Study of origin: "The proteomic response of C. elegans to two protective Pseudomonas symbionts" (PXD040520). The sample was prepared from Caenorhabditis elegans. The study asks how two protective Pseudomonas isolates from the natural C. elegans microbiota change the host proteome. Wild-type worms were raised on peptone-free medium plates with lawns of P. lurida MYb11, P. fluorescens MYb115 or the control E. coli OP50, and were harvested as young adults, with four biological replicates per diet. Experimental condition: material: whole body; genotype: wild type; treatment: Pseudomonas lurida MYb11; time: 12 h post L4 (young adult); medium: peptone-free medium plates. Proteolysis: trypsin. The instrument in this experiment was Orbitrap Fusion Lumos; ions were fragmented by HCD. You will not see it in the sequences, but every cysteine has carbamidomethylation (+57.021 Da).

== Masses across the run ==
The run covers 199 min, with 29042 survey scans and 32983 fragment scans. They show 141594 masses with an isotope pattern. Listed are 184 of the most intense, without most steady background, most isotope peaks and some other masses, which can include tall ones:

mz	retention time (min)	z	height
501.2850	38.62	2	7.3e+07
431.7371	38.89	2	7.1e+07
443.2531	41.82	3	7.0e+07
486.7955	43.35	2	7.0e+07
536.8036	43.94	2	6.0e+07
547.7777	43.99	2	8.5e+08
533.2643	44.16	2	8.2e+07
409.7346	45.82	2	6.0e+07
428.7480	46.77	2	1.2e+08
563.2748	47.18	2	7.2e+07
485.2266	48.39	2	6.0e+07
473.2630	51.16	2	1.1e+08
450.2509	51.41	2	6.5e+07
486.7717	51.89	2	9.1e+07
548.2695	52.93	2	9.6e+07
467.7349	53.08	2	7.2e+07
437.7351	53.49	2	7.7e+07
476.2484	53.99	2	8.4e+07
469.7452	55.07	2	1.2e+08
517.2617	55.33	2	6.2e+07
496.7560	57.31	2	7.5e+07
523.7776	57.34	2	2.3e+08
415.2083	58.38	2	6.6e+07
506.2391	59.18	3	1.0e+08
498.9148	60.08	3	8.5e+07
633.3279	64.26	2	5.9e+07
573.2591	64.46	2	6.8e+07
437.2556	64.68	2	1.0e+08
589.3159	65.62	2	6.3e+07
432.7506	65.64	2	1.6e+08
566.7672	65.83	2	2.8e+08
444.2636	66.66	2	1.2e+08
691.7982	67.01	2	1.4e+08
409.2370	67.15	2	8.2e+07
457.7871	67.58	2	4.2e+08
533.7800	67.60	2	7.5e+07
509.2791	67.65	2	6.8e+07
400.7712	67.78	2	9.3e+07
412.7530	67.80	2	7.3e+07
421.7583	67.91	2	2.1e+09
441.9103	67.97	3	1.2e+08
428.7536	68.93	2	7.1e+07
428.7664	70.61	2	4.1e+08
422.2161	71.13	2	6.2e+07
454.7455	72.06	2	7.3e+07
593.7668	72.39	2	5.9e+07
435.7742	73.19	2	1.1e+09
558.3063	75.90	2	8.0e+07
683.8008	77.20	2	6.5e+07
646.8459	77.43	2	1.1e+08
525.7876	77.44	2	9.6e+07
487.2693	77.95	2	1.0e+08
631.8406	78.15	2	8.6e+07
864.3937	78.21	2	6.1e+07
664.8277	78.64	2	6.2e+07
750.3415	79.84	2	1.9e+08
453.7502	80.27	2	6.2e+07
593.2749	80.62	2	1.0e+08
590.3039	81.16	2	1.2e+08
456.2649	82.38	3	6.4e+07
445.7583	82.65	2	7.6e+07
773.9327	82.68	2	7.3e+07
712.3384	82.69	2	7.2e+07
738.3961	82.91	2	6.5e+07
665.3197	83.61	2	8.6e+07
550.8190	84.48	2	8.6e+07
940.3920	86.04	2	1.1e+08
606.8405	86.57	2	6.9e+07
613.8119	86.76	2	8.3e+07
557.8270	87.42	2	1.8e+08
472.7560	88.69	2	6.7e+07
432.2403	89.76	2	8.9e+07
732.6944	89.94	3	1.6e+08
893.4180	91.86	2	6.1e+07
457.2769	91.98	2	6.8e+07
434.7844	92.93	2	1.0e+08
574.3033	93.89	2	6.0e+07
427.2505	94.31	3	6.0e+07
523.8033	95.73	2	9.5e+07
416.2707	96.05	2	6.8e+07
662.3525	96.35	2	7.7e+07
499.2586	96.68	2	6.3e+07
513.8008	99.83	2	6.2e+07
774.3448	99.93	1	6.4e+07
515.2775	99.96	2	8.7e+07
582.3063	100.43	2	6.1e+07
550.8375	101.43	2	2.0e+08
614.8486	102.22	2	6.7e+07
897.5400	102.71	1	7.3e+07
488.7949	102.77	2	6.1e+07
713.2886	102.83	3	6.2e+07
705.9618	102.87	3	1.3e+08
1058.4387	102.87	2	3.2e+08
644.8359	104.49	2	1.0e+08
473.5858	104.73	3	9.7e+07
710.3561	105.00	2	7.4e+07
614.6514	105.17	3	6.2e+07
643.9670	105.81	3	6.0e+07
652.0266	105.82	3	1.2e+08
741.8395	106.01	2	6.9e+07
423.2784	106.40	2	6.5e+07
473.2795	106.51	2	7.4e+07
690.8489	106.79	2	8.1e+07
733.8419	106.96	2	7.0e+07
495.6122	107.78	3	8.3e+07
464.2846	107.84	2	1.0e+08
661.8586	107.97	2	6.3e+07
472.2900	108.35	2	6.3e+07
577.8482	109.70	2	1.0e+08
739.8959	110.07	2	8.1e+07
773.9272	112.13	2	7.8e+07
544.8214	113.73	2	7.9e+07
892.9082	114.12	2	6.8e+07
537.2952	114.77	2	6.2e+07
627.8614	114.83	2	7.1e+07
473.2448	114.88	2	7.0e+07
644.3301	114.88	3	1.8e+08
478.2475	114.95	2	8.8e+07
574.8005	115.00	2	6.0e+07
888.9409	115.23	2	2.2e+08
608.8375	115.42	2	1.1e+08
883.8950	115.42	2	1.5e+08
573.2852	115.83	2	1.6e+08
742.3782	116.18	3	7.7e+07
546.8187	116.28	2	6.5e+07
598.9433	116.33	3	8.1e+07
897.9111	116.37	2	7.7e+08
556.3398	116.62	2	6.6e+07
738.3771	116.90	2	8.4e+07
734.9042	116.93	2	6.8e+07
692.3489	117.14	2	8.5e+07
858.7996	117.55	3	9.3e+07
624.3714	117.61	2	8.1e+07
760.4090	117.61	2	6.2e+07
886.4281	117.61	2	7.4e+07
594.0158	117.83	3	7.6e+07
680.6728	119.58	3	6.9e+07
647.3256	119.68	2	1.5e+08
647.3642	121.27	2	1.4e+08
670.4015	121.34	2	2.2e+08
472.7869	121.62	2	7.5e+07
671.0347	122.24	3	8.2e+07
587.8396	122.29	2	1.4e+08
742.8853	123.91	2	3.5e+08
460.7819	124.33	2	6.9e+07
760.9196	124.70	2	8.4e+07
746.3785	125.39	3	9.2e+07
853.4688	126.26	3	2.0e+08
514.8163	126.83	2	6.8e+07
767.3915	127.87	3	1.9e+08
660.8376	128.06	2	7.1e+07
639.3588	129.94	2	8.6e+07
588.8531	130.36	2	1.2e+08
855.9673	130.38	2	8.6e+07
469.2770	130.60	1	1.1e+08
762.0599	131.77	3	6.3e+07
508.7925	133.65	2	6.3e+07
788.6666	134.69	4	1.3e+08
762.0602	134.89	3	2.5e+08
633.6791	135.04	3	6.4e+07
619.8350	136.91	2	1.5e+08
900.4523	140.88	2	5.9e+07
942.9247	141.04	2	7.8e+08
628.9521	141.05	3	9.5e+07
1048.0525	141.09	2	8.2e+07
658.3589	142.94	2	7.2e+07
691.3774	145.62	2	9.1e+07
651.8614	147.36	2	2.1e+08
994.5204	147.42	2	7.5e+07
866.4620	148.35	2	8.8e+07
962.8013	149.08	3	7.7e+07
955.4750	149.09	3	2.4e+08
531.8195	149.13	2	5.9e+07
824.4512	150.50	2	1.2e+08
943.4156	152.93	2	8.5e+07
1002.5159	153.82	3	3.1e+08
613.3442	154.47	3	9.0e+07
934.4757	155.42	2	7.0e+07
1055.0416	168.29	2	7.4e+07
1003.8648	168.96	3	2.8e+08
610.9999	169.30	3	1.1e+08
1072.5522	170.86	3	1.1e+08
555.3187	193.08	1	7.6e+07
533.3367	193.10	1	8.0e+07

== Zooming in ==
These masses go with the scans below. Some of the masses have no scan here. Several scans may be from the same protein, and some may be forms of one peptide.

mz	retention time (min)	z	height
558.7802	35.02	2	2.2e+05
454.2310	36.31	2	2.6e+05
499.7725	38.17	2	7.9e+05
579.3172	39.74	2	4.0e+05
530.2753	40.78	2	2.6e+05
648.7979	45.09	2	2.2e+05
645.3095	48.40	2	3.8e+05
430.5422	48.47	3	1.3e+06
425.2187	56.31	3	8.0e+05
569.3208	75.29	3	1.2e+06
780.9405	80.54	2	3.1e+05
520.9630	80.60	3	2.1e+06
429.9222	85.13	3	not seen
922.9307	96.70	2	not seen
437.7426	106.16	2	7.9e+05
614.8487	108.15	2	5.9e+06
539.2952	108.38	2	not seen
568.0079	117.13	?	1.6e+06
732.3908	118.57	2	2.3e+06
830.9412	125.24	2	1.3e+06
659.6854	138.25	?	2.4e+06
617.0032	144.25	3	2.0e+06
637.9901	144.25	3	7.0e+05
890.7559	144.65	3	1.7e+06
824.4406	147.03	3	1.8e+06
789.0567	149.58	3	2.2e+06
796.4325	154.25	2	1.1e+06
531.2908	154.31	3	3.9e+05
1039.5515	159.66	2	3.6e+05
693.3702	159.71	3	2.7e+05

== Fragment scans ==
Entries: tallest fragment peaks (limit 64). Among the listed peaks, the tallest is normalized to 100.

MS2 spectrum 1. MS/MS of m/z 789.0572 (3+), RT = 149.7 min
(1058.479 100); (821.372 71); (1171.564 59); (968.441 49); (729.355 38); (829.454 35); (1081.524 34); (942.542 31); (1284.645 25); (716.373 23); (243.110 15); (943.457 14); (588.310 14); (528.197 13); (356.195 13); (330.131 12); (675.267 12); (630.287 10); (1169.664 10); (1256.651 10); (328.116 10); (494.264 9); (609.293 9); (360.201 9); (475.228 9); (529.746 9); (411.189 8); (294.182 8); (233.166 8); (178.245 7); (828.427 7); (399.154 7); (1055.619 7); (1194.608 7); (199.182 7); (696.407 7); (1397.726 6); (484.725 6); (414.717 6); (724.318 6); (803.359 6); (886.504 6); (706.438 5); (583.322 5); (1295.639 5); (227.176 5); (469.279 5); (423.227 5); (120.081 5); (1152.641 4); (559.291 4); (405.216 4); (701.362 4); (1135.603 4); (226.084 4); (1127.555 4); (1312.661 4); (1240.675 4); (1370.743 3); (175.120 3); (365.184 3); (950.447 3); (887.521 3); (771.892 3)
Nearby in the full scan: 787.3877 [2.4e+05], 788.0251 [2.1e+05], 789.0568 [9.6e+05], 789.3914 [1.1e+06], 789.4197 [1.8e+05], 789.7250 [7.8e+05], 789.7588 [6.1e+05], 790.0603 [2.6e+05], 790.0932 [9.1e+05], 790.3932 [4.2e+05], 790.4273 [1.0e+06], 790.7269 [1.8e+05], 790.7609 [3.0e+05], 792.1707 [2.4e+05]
Call: DRETGAVVDDLIIFPDDAEFK [0.99]
Ion assignments: imm F (120.08); int. LI-28 (199.18); int. LI (227.18); y2 (294.18); int. PDD (328.12); int. VDD (330.13); b7^2+ (365.18); int. PDDA (399.15); y3-18 (405.22); y7^2+ (411.19); b8^2+ (414.72); y3 (423.23); y8^2+ (484.73); y4 (494.26); int. PDDAE (528.20); b10^2+ (529.75); y5 (609.29); b6 (630.29); int. PDDAEF (675.27); a7 (701.36); y6 (724.32); b7 (729.36); y7-18 (803.36); y7 (821.37); b8 (828.43); b9 (943.46); y8 (968.44); b10 (1058.48); y9 (1081.52); b11 (1171.56); y10 (1194.61); a12 (1256.65); b12 (1284.65); b13 (1397.73)
Likely also present: NQILNLTTDNANILLQIDNAR (3+, m/z 789.76): y1 (175.12); b2 (243.11); b3 (356.20); y3 (360.20); b4 (469.28); y4 (475.23); b5 (583.32); y5 (588.31); b6 (696.41); y6 (716.37); y7 (829.45); y8 (942.54); y9 (1055.62); y10 (1169.66); b12 (1312.66)

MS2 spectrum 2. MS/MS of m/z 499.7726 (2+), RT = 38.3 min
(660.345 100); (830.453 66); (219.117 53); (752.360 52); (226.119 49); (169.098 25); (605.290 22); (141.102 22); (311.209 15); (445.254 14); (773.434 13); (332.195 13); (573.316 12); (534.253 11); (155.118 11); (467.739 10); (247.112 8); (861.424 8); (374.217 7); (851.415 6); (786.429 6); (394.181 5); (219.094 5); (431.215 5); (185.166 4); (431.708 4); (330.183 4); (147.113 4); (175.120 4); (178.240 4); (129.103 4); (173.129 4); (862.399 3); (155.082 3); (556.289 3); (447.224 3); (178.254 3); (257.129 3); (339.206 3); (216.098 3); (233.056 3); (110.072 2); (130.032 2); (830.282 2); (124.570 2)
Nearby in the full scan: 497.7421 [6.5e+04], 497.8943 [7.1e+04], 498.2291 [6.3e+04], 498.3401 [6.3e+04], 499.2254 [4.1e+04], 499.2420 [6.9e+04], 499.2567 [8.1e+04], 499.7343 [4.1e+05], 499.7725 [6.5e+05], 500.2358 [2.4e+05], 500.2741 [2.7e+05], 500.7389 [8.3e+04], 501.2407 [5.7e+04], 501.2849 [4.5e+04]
Call: [+26.0157]-AAGISQAQAR [0.85]
Ion assignments: a2 (141.10); b2 (169.10); y1 (175.12); int. SQ (216.10); b3 (226.12); a4 (311.21); b4 (339.21); y3 (374.22); y4 (445.25); y5-17 (556.29); y5 (573.32); y6 (660.35); y7 (773.43); y8 (830.45)

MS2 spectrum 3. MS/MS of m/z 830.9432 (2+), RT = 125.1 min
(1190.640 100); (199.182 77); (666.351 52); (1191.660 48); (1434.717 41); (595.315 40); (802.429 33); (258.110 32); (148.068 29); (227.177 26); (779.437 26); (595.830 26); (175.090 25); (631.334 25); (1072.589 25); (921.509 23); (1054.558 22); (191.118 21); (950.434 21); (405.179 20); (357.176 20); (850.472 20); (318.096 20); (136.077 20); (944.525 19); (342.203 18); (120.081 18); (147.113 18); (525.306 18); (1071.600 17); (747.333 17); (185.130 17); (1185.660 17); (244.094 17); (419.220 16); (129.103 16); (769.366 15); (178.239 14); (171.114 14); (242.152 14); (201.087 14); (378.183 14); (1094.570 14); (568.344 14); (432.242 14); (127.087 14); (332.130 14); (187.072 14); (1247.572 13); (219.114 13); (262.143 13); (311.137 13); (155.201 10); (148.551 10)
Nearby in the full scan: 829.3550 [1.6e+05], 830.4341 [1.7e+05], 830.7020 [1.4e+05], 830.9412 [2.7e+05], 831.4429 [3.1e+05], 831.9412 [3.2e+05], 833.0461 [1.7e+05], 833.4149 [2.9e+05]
Call: unassigned

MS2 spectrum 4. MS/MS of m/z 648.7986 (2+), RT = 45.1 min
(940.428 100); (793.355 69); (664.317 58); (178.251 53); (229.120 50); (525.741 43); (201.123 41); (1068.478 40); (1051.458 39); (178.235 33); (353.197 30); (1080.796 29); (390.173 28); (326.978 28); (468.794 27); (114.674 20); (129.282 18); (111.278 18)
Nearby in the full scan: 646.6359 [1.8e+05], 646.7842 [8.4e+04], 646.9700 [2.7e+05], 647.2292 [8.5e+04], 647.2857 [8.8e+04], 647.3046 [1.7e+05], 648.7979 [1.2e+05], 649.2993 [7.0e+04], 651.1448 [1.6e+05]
Call: VEQFESACAQK [0.90]
Ion assignments: a2 (201.12); b2 (229.12); y9-18^2+ (525.74); y6 (664.32); y7 (793.36); y8 (940.43); y9-17 (1051.46); y9 (1068.48)

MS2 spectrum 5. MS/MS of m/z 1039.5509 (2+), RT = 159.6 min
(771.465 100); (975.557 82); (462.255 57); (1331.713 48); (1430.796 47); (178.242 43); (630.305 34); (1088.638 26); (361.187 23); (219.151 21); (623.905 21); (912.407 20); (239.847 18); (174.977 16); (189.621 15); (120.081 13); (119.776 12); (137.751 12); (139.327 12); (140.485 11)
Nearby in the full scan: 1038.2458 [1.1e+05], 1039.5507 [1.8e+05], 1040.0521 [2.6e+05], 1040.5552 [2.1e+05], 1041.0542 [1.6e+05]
Call: FVNTWVDQIGFPLVSVEK [0.90]
Ion assignments: imm F (120.08); a2 (219.15); b3 (361.19); y4 (462.26); b5-18 (630.31); y7 (771.47); y9 (975.56); y10 (1088.64); y12 (1331.71); y13 (1430.80)

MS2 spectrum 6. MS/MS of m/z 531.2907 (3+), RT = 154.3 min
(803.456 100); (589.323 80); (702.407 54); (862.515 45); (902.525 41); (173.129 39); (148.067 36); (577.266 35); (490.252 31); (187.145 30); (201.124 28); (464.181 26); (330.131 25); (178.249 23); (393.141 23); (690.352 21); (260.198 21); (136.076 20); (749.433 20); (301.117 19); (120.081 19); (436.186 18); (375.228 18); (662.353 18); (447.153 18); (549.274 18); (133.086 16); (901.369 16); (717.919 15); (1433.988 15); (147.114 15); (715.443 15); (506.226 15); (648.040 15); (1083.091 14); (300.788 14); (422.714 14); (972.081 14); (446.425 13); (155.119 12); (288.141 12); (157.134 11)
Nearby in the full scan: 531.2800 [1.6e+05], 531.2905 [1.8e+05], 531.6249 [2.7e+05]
Call: IANDYIVTLVDDLK [0.99]
Ion assignments: imm Y (136.08); y1 (147.11); a2 (157.13); int. VT-28 (173.13); int. VT (201.12); y2 (260.20); int. AND (301.12); int. VDD (330.13); y3 (375.23); int. NDY (393.14); int. ANDY (464.18); y4 (490.25); int. NDYI (506.23); a5 (549.27); b5 (577.27); y5 (589.32); a6 (662.35); b6 (690.35); y6 (702.41); y7 (803.46); y8 (902.53)

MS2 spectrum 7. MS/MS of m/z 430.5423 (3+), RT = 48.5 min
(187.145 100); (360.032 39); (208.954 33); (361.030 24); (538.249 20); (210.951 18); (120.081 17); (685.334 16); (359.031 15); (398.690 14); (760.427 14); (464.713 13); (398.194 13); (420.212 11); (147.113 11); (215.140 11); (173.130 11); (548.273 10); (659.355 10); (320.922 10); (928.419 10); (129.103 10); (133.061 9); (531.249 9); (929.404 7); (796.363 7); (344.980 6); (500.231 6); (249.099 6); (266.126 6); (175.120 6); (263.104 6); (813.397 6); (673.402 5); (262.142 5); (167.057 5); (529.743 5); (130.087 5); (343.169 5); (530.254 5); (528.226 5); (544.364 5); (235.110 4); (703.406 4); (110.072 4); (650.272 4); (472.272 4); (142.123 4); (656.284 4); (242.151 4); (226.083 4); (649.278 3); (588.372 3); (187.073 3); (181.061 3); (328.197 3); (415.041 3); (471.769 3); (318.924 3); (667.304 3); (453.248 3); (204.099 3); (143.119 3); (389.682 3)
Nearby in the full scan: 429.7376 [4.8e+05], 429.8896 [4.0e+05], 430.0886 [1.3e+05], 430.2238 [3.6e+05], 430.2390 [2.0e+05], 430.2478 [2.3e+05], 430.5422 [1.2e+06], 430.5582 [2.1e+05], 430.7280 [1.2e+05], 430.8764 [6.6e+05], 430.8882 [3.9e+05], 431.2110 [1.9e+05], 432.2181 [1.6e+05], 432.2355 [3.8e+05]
Call: TIFDQHQGTDK [0.99]
Ion assignments: imm H (110.07); imm F (120.08); y1-18 (129.10); y1-17 (130.09); y1 (147.11); a2 (187.15); b2 (215.14); int. FD-28 (235.11); y2 (262.14); int. FD (263.10); y5-17^2+ (266.13); y6^2+ (343.17); y7-18^2+ (398.19); y7-17^2+ (398.69); y4 (420.21); y8^2+ (464.71); int. FDQH (528.23); y5-17 (531.25); y9^2+ (538.25); y5 (548.27); y6 (685.33); y7-17 (796.36); y7 (813.40); y8 (928.42)

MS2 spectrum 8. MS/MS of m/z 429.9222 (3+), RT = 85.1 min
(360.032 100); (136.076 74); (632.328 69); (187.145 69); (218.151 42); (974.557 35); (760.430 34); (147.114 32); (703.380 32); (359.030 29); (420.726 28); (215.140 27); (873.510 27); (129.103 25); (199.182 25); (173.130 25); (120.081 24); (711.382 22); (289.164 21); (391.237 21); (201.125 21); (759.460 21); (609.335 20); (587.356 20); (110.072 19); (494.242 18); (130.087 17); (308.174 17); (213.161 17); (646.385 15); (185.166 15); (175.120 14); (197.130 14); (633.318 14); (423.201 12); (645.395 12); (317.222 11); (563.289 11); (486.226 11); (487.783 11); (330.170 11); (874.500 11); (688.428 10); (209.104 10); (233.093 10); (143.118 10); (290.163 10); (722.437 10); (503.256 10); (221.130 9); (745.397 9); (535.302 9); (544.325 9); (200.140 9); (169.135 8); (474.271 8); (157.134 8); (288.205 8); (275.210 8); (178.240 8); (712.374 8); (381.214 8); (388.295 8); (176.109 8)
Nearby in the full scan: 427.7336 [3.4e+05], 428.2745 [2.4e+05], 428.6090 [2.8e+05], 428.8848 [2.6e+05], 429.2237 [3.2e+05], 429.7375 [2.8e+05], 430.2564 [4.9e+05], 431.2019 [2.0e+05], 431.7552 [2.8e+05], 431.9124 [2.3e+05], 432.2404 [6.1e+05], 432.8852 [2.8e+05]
Call: VTLTLDQELKK [0.99]
Ion assignments: y1-18 (129.10); y1-17 (130.09); y1 (147.11); a2 (173.13); b2 (201.13); y2 (275.21); y3 (388.30); y8^2+ (487.78); y9^2+ (544.33); y5 (645.40); y6 (760.43); y7 (873.51); y8 (974.56)

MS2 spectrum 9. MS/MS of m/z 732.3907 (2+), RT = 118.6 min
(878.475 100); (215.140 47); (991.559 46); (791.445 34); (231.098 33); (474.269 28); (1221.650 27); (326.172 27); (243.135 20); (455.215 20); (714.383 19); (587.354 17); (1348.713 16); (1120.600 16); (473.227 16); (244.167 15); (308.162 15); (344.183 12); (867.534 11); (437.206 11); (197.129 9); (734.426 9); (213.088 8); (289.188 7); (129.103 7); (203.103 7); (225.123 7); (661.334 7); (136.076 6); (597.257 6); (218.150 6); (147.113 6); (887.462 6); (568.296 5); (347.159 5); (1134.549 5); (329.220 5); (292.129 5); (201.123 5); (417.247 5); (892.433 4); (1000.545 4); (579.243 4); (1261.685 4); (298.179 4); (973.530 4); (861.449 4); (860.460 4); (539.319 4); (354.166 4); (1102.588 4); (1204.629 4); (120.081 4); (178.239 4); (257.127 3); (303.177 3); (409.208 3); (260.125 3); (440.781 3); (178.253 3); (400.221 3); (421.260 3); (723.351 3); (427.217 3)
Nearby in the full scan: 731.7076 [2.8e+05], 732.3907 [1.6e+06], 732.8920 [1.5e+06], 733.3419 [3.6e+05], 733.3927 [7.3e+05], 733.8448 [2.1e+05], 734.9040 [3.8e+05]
Call: EITEISGFIGQAAK [0.99]
Ion assignments: imm F (120.08); y1-18 (129.10); y1 (147.11); y2-17 (201.12); int. TE-28 (203.10); int. TE-18 (213.09); a2 (215.14); y2 (218.15); b2-18 (225.12); int. TE (231.10); b2 (243.14); int. GQA (257.13); y3 (289.19); int. SGF (292.13); b3-18 (326.17); b3 (344.18); y4-17 (400.22); y4 (417.25); b4-18 (455.22); b4 (473.23); y5 (474.27); b5-18 (568.30); y6 (587.35); y7 (734.43); y8 (791.45); y9-18 (860.46); y9-17 (861.45); y9 (878.48); y10 (991.56); y11-18 (1102.59); y11 (1120.60); y12-17 (1204.63); y12 (1221.65)

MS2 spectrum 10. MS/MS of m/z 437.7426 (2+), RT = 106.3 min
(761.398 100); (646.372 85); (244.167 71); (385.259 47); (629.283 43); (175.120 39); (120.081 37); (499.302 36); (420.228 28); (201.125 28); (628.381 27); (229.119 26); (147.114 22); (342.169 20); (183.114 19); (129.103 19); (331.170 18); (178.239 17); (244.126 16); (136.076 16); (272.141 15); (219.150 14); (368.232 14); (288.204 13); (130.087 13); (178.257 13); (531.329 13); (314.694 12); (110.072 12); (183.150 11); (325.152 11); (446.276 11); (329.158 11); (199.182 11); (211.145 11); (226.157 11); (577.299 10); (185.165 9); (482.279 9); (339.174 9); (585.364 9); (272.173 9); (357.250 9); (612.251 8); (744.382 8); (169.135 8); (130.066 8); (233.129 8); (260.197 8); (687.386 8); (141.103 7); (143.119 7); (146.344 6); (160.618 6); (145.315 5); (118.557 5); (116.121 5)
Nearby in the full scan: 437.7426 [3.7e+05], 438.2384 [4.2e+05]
Call: IDFNPLR [0.99]
Ion assignments: imm F (120.08); y1 (175.12); int. PL-28 (183.15); a2 (201.13); int. PL (211.15); b2 (229.12); y2 (288.20); y3-17 (368.23); y3 (385.26); y4-17 (482.28); y4 (499.30); y5 (646.37); y6 (761.40)
Likely also present: GRDWNVDLIPK (3+, m/z 438.24): y1 (147.11); y2 (244.17); b3 (329.16); y3 (357.25); y5 (585.36); b5 (629.28)

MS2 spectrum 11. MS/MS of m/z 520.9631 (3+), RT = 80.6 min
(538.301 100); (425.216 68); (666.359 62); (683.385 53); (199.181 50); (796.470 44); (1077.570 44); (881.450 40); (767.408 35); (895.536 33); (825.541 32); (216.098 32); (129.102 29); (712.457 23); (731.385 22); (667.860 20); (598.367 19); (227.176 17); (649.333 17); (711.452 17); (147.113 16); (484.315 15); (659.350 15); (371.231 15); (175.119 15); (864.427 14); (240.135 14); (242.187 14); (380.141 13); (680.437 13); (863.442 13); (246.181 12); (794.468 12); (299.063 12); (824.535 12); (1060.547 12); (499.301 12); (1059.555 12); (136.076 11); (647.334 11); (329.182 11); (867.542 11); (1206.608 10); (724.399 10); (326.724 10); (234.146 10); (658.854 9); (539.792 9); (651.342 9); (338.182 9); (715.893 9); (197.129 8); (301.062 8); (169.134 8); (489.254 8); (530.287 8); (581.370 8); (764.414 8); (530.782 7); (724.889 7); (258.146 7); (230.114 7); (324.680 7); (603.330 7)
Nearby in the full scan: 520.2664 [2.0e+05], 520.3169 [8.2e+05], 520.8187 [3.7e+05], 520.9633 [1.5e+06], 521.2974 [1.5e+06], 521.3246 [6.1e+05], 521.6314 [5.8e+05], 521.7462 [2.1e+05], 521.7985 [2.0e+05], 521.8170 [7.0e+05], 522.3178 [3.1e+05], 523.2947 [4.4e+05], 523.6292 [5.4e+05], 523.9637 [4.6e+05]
Call: ILKEPVNTQLSYR [0.99]
Ion assignments: imm Y (136.08); b3-18^2+ (169.13); y1 (175.12); int. PV (197.13); a2 (199.18); int. NT (216.10); b2 (227.18); int. TQ (230.11); b4-17^2+ (234.15); int. KE-18 (240.14); int. LK (242.19); int. KE (258.15); y5-18^2+ (324.68); int. QLS (329.18); y2 (338.18); int. LKE (371.23); y3 (425.22); b4 (484.32); y9-18^2+ (530.29); y9-17^2+ (530.78); y4 (538.30); b5 (581.37); y5-17 (649.33); y11-18^2+ (658.85); y11-17^2+ (659.35); y5 (666.36); y11^2+ (667.86); b6 (680.44); y12-17^2+ (715.89); y12^2+ (724.40); y6 (767.41); y7-18 (863.44); y7-17 (864.43); y7 (881.45); b8 (895.54); y9-18 (1059.56); y9-17 (1060.55); y9 (1077.57); y10 (1206.61)

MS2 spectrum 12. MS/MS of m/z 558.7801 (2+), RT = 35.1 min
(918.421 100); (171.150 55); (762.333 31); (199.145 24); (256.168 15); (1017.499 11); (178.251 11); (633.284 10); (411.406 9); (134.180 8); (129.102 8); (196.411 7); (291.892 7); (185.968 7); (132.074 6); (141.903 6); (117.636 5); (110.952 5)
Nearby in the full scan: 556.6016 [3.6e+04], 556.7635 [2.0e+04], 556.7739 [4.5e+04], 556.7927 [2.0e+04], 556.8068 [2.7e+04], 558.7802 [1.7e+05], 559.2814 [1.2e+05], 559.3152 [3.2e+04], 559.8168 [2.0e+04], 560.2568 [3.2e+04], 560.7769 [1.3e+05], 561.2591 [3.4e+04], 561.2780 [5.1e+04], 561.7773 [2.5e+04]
Call: VVGVEDENQK [0.99]
Ion assignments: y1-18 (129.10); a2 (171.15); b2 (199.15); b3 (256.17); y5 (633.28); y6 (762.33); y8 (918.42); y9 (1017.50)

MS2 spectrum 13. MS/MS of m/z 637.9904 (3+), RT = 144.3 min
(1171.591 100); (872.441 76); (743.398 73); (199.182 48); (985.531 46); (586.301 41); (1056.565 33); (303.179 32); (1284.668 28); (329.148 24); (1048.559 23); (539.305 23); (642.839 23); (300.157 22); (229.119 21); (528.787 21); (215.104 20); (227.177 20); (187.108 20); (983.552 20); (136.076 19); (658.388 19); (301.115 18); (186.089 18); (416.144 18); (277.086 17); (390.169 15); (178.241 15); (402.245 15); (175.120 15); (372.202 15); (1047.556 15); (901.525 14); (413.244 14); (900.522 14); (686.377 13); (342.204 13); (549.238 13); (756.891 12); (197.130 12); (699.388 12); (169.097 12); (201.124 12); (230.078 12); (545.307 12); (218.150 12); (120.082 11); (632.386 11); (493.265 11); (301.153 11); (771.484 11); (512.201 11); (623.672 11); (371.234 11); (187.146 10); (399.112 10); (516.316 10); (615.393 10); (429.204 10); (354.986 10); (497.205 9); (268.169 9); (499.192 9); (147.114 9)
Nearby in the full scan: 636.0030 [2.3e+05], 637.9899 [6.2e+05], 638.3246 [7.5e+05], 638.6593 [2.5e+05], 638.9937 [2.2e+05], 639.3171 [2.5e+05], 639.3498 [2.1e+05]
Call: VDNADLIDALEGFHVGAR [0.99]
Ion assignments: imm F (120.08); y1 (175.12); int. NA (186.09); a2 (187.11); int. LI-28 (199.18); int. DL-28 (201.12); b2 (215.10); int. LI (227.18); int. DL (229.12); int. DN (230.08); int. ADL (300.16); int. DNA (301.12); a3 (301.15); y3 (303.18); b3 (329.15); int. DLI (342.20); y7^2+ (372.20); y4 (402.25); int. ADLI (413.24); int. DNAD (416.14); y9^2+ (493.27); b5-18 (497.21); y10^2+ (528.79); y5 (539.31); y11^2+ (586.30); y12^2+ (642.84); y6 (686.38); y13^2+ (699.39); y7 (743.40); y14^2+ (756.89); y8 (872.44); y9 (985.53); y10 (1056.57); y11 (1171.59); y12 (1284.67)

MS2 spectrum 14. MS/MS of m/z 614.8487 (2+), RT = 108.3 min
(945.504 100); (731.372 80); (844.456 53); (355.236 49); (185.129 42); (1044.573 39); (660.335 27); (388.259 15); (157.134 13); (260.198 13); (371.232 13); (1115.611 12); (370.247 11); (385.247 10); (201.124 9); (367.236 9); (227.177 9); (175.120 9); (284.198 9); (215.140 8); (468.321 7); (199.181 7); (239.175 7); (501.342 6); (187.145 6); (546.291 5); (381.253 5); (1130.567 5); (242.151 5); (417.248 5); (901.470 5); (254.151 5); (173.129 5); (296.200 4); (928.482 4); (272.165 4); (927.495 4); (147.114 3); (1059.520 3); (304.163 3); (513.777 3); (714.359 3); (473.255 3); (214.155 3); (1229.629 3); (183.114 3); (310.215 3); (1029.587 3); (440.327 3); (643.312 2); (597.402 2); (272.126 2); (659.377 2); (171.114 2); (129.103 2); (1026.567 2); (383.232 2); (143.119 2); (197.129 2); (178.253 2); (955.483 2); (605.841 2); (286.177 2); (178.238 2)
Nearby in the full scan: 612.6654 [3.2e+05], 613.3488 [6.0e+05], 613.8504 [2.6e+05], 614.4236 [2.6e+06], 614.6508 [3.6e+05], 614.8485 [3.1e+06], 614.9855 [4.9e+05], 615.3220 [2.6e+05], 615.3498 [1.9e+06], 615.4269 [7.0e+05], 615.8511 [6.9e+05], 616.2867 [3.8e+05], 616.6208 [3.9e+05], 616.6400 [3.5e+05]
Call: LAVTLANELER [0.99]
Ion assignments: int. AV-28 (143.12); a2 (157.13); int. AV (171.11); int. VT-28 (173.13); y1 (175.12); int. VT-18 (183.11); b2 (185.13); int. TL-28 (187.15); int. TL-18 (197.13); int. VT (201.12); int. TL (215.14); b3 (284.20); int. TLA (286.18); y2 (304.16); b4-18 (367.24); b4 (385.25); y3 (417.25); y8^2+ (473.26); y4 (546.29); prec-18^2+ (605.84); y5-17 (643.31); y5 (660.34); y6 (731.37); y7 (844.46); y8-18 (927.50); y8-17 (928.48); y8 (945.50); y9-18 (1026.57); y9 (1044.57); y10 (1115.61)

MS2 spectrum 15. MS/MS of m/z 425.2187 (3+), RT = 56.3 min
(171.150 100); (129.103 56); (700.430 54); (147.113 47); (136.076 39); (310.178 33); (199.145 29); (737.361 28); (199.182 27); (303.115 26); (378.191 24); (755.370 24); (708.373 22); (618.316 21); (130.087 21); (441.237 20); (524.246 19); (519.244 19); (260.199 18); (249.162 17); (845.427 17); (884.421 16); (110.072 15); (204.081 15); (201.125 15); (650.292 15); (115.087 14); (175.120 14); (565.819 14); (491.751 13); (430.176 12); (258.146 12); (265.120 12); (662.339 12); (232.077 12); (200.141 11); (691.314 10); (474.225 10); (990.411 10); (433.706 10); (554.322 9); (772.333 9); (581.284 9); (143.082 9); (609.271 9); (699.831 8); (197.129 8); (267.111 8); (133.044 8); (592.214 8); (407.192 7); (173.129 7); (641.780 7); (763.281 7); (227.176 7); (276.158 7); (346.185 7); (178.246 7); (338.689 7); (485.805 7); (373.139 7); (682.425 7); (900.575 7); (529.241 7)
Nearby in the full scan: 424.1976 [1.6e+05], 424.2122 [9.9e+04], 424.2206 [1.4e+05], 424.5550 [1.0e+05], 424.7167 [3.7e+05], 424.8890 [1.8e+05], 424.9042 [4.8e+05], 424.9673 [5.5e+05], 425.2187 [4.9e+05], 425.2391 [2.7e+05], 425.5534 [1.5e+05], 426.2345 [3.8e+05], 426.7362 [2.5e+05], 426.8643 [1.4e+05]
Call: LLYEHVNEEK [0.99]
Ion assignments: imm H (110.07); y1-18 (129.10); y1-17 (130.09); imm Y (136.08); y1 (147.11); a2 (199.18); b2 (227.18); y2-18 (258.15); y2 (276.16); int. NEE (373.14); y6^2+ (378.19); int. YEH (430.18); y7-18^2+ (433.71); y4 (519.24); y8^2+ (524.25); y5 (618.32); y6-18 (737.36); y6 (755.37); y7 (884.42)

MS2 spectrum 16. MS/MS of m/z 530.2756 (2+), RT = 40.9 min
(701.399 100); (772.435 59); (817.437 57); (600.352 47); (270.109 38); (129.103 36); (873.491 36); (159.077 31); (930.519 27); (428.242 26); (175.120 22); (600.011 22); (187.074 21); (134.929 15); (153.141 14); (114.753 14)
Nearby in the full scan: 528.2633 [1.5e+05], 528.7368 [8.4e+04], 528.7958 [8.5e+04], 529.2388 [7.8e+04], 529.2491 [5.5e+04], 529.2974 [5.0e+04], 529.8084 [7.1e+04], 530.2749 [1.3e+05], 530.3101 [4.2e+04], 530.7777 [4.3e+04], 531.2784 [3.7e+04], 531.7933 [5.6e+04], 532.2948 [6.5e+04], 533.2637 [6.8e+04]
Call: DATATSQPLR [0.99]
Ion assignments: a2 (159.08); y1 (175.12); b2 (187.07); b3-18 (270.11); y8-18^2+ (428.24); y5 (600.35); y6 (701.40); y7 (772.44); y8 (873.49)

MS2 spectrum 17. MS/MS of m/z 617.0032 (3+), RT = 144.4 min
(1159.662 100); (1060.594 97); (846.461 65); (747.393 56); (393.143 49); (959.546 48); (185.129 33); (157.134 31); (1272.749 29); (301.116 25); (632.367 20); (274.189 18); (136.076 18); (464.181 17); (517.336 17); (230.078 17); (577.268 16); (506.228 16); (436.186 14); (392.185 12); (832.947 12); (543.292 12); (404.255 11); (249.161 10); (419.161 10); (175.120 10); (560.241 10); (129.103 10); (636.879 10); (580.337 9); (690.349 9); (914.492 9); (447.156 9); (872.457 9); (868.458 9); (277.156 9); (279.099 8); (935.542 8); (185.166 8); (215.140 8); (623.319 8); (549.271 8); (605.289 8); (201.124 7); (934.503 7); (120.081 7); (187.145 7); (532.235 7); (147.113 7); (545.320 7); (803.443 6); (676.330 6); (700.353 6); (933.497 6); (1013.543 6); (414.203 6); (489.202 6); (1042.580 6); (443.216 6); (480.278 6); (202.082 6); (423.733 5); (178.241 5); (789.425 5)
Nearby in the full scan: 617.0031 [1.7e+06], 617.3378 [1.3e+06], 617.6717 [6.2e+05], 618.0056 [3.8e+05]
Compared with scan 6, the neutral mass is about 257.14 Da heavier. Recurring here: that scan's b5, b6 and y1. Shifted by that mass: that scan's y2 to 517.34 (y4 here), y3 to 632.37 (y5 here), y4 to 747.39 (y6 here), y5 to 846.46 (y7 here), y6 to 959.55 (y8 here).
Call: IANDYIVTLVDDLKEK [0.99]
Ion assignments: y1-18 (129.10); imm Y (136.08); y1 (147.11); a2 (157.13); b2 (185.13); int. TL-28 (187.15); int. VT (201.12); int. ND-28 (202.08); int. TL (215.14); int. ND (230.08); int. YI-28 (249.16); int. YI (277.16); int. DY (279.10); int. AND (301.12); int. DYI (392.19); int. NDY (393.14); y3 (404.26); b4 (414.20); y7^2+ (423.73); int. LVDD (443.22); int. ANDY (464.18); y8^2+ (480.28); int. NDYI (506.23); y4 (517.34); a5 (549.27); b5-17 (560.24); b5 (577.27); y10^2+ (580.34); y5 (632.37); y11^2+ (636.88); b6 (690.35); y6 (747.39); b7 (789.43); y14^2+ (832.95); y7 (846.46); y15^2+ (868.46); b8-18 (872.46); y8 (959.55); y9-18 (1042.58); y9 (1060.59); y10 (1159.66); y11 (1272.75)

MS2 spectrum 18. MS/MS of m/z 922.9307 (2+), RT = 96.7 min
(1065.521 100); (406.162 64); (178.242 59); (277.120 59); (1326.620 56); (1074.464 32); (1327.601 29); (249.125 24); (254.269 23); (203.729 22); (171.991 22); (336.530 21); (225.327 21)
Call: FEEISSSPGEASSNYLK [0.90]
Ion assignments: a2 (249.13); b2 (277.12); b3 (406.16); y10 (1065.52); y13 (1326.62)

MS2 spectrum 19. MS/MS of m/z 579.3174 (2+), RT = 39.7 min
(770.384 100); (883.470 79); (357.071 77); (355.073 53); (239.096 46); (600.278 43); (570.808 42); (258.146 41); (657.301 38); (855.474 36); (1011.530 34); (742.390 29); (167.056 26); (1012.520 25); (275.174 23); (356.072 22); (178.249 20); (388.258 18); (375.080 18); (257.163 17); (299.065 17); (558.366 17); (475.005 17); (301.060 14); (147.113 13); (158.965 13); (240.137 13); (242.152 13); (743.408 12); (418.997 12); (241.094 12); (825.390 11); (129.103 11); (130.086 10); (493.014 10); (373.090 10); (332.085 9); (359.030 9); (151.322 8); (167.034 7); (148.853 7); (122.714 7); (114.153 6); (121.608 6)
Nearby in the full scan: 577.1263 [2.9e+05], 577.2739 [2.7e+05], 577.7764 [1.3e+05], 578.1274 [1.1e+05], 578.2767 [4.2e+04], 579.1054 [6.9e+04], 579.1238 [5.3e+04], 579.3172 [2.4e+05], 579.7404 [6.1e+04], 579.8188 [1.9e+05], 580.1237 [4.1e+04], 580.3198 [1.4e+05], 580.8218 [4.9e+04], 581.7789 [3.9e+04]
Call: REAQDGILQK [0.99]
Ion assignments: y1-18 (129.10); y1-17 (130.09); y1 (147.11); int. LQ (242.15); y2-18 (257.16); y2-17 (258.15); y2 (275.17); y3 (388.26); y5 (558.37); prec-17^2+ (570.81); b5 (600.28); b6 (657.30); a7 (742.39); b7 (770.38); a8 (855.47); b8 (883.47); b9 (1011.53)

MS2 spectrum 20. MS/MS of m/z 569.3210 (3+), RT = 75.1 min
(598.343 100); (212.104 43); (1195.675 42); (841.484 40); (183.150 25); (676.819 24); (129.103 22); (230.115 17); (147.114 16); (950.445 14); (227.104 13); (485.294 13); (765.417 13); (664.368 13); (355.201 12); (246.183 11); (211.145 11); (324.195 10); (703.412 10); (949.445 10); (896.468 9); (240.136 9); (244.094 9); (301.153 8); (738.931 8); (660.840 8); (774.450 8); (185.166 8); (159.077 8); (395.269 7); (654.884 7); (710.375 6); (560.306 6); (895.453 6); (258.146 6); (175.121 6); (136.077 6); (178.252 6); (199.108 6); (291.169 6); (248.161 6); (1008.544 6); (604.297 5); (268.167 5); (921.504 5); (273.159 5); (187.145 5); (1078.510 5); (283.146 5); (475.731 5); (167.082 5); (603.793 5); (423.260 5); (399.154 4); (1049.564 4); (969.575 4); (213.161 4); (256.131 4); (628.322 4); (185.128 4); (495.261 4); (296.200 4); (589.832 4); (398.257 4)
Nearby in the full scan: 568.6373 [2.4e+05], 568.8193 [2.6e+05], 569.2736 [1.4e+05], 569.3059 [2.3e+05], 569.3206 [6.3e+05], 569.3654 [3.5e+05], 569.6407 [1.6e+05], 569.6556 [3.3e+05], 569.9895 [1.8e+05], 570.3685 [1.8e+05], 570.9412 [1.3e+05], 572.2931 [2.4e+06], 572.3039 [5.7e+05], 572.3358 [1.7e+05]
Call: ASAAPIPEKPEIQVQK [0.99]
Ion assignments: y1-18 (129.10); y1 (147.11); b2 (159.08); int. PI-28 (183.15); int. PE-28 (199.11); int. PI (211.15); b3-18 (212.10); int. PE (227.10); b3 (230.12); int. AAP (240.14); y2-17 (258.15); a4 (273.16); b4-18 (283.15); b4 (301.15); int. PEK (355.20); y8^2+ (485.29); y10-17^2+ (589.83); y10^2+ (598.34); y11^2+ (654.88); y12^2+ (703.41); y13^2+ (738.93); y14^2+ (774.45); y7 (841.48); y8 (969.58); y10 (1195.68)

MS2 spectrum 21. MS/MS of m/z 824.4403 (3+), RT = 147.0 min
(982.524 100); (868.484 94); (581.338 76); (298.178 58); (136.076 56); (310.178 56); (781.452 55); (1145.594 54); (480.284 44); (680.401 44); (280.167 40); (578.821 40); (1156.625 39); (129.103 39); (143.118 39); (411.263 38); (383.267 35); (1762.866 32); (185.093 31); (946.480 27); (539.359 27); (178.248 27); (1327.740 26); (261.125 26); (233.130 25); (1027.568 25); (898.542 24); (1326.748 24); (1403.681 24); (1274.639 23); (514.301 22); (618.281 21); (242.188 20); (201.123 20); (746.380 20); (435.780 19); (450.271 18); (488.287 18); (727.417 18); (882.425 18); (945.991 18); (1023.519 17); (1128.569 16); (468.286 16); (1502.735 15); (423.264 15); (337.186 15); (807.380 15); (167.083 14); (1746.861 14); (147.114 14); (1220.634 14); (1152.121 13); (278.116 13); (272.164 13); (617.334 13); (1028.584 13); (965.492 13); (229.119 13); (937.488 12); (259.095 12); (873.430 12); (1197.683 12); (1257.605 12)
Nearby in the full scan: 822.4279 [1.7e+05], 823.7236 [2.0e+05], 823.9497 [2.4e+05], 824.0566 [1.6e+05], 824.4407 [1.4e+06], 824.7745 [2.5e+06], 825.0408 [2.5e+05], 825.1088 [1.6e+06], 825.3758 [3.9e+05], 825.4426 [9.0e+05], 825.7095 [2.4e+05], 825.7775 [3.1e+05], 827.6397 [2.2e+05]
Call: GLPSLLKPYVEEYNSTVTGLYK [0.99]
Ion assignments: y1-18 (129.10); imm Y (136.08); a2 (143.12); y1 (147.11); int. PS-18 (167.08); int. PS (185.09); int. SL (201.12); int. VE (229.12); int. PY-28 (233.13); int. LK (242.19); int. EE (259.10); int. PY (261.13); int. TGL (272.16); int. YN (278.12); int. LPS-18 (280.17); int. LPS (298.18); y2 (310.18); b4-18 (337.19); int. LPSL (411.26); y3 (423.26); b5-18 (450.27); b5 (468.29); y4 (480.28); int. KPYV (488.29); int. PSLLK (539.36); y5 (581.34); int. PYVEE (618.28); y6 (680.40); y7 (781.45); y8 (868.48); y15-17^2+ (873.43); b17-17^2+ (937.49); b17^2+ (945.99); y9-17 (965.49); y9 (982.52); y10-17 (1128.57); y10 (1145.59); b11 (1197.68); y11-17 (1257.61); y11 (1274.64); b12 (1326.75); b12 isotope (1327.74); y12 (1403.68); y13 (1502.74); y15 (1762.87)

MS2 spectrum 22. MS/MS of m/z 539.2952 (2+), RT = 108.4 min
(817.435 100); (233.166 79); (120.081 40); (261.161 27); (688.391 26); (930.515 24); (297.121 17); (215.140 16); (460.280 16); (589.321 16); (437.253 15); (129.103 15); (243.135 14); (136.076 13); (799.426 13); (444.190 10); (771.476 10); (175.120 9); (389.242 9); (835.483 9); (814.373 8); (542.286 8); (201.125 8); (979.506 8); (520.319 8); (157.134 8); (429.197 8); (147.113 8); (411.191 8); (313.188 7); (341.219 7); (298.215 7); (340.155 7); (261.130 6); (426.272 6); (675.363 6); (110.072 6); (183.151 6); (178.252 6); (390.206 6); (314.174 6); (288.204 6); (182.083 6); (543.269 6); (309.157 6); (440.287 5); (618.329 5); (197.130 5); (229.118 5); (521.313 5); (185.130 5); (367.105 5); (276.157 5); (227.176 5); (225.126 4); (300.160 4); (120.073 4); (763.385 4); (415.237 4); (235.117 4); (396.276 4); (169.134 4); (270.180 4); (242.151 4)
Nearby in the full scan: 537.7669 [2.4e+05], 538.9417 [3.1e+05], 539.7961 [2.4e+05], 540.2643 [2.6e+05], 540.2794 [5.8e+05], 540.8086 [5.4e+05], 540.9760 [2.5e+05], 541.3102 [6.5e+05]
Call: FLEVEALEK [0.99]
Ion assignments: imm F (120.08); y1-18 (129.10); y1 (147.11); int. AL-28 (157.13); int. AL (185.13); int. EV-28 (201.13); int. LE-28 (215.14); int. LE-18 (225.13); int. EV (229.12); a2 (233.17); int. LE (243.14); b2 (261.16); y2 (276.16); int. EAL (314.17); y3 (389.24); b3 (390.21); int. EVEA (429.20); y4 (460.28); y5 (589.32); y6 (688.39); y7-18 (799.43); y7 (817.44); y8 (930.52)

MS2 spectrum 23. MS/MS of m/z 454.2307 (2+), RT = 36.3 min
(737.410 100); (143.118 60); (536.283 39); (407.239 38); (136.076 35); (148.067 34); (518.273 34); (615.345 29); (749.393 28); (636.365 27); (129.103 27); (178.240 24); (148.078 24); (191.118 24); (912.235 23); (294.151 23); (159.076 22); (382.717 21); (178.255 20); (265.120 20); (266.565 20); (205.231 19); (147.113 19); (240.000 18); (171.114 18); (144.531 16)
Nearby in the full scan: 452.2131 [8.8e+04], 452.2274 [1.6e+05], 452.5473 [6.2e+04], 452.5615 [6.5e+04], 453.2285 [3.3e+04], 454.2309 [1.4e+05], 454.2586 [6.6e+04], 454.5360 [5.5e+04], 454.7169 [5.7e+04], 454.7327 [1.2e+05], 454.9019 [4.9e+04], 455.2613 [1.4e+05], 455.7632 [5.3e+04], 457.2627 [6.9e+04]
Call: GTNVELM[+15.9949]K [0.99]
Ion assignments: y1-18 (129.10); y1 (147.11); b2 (159.08); y2 (294.15); y3 (407.24); y4-18 (518.27); y4 (536.28); y6 (749.39)

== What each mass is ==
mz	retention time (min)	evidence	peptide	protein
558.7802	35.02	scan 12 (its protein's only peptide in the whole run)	VVGVEDENQK	dhs-30 (rests on one peptide)
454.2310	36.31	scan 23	GTNVELM[+15.9949]K	F09B12.3
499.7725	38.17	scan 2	[+26.0157]-AAGISQAQAR	rpl-13
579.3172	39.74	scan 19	REAQDGILQK	C28H8.3
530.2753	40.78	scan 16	DATATSQPLR	AC3.5
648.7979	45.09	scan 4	VEQFESACAQK	tag-96
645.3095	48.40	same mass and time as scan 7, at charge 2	TIFDQHQGTDK	C28H8.3
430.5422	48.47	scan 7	TIFDQHQGTDK	C28H8.3
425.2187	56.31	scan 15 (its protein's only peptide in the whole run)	LLYEHVNEEK	dpf-3 (rests on one peptide)
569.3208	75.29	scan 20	ASAAPIPEKPEIQVQK	tcc-1
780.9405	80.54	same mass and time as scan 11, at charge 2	ILKEPVNTQLSYR	C28H8.3
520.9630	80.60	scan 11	ILKEPVNTQLSYR	C28H8.3
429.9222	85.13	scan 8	VTLTLDQELKK	AC3.5
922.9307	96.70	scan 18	FEEISSSPGEASSNYLK	AC3.5
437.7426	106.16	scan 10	IDFNPLR	tag-96
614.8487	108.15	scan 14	LAVTLANELER	C28H8.3
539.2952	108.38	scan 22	FLEVEALEK	AC3.5
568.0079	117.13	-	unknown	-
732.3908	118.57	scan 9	EITEISGFIGQAAK	F09B12.3
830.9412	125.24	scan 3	unknown	-
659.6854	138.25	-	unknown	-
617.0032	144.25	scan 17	IANDYIVTLVDDLKEK	C28H8.3
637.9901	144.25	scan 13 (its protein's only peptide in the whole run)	VDNADLIDALEGFHVGAR	C11H1.9 (rests on one peptide)
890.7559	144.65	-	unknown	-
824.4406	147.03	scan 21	GLPSLLKPYVEEYNSTVTGLYK	C28H8.3
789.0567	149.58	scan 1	DRETGAVVDDLIIFPDDAEFK	rpn-13
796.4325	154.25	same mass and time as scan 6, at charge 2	IANDYIVTLVDDLK	C28H8.3
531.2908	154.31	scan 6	IANDYIVTLVDDLK	C28H8.3
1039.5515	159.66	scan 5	FVNTWVDQIGFPLVSVEK	AC3.5
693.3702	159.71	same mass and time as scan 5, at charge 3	FVNTWVDQIGFPLVSVEK	AC3.5

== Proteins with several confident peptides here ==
- Scans 4 and 10: 2 peptides of Galactokinase (tag-96, O01969). These scans cover residues 195-201 and 326-336 of its 422 residues.
- Scans 5, 8, 16, 18 and 22: 5 peptides of Aminopeptidase-like protein AC3.5 (AC3.5, Q17405). These scans cover residues 281-291, 523-531, 552-561, 645-662 and 838-854 of its 1090 residues.
- Scans 6, 7, 11, 14, 17, 19 and 21: 7 peptides of Uncharacterized helicase C28H8.3 (C28H8.3, Q09475). These scans cover residues 680-690, 1105-1117, 1126-1141, 1159-1169, 1434-1443 and 1546-1567 of its 1714 residues.
- Scans 9 and 23: 2 peptides of Putative phospholipase B-like 2 (F09B12.3, O62146). These scans cover residues 421-434 and 522-529 of its 582 residues.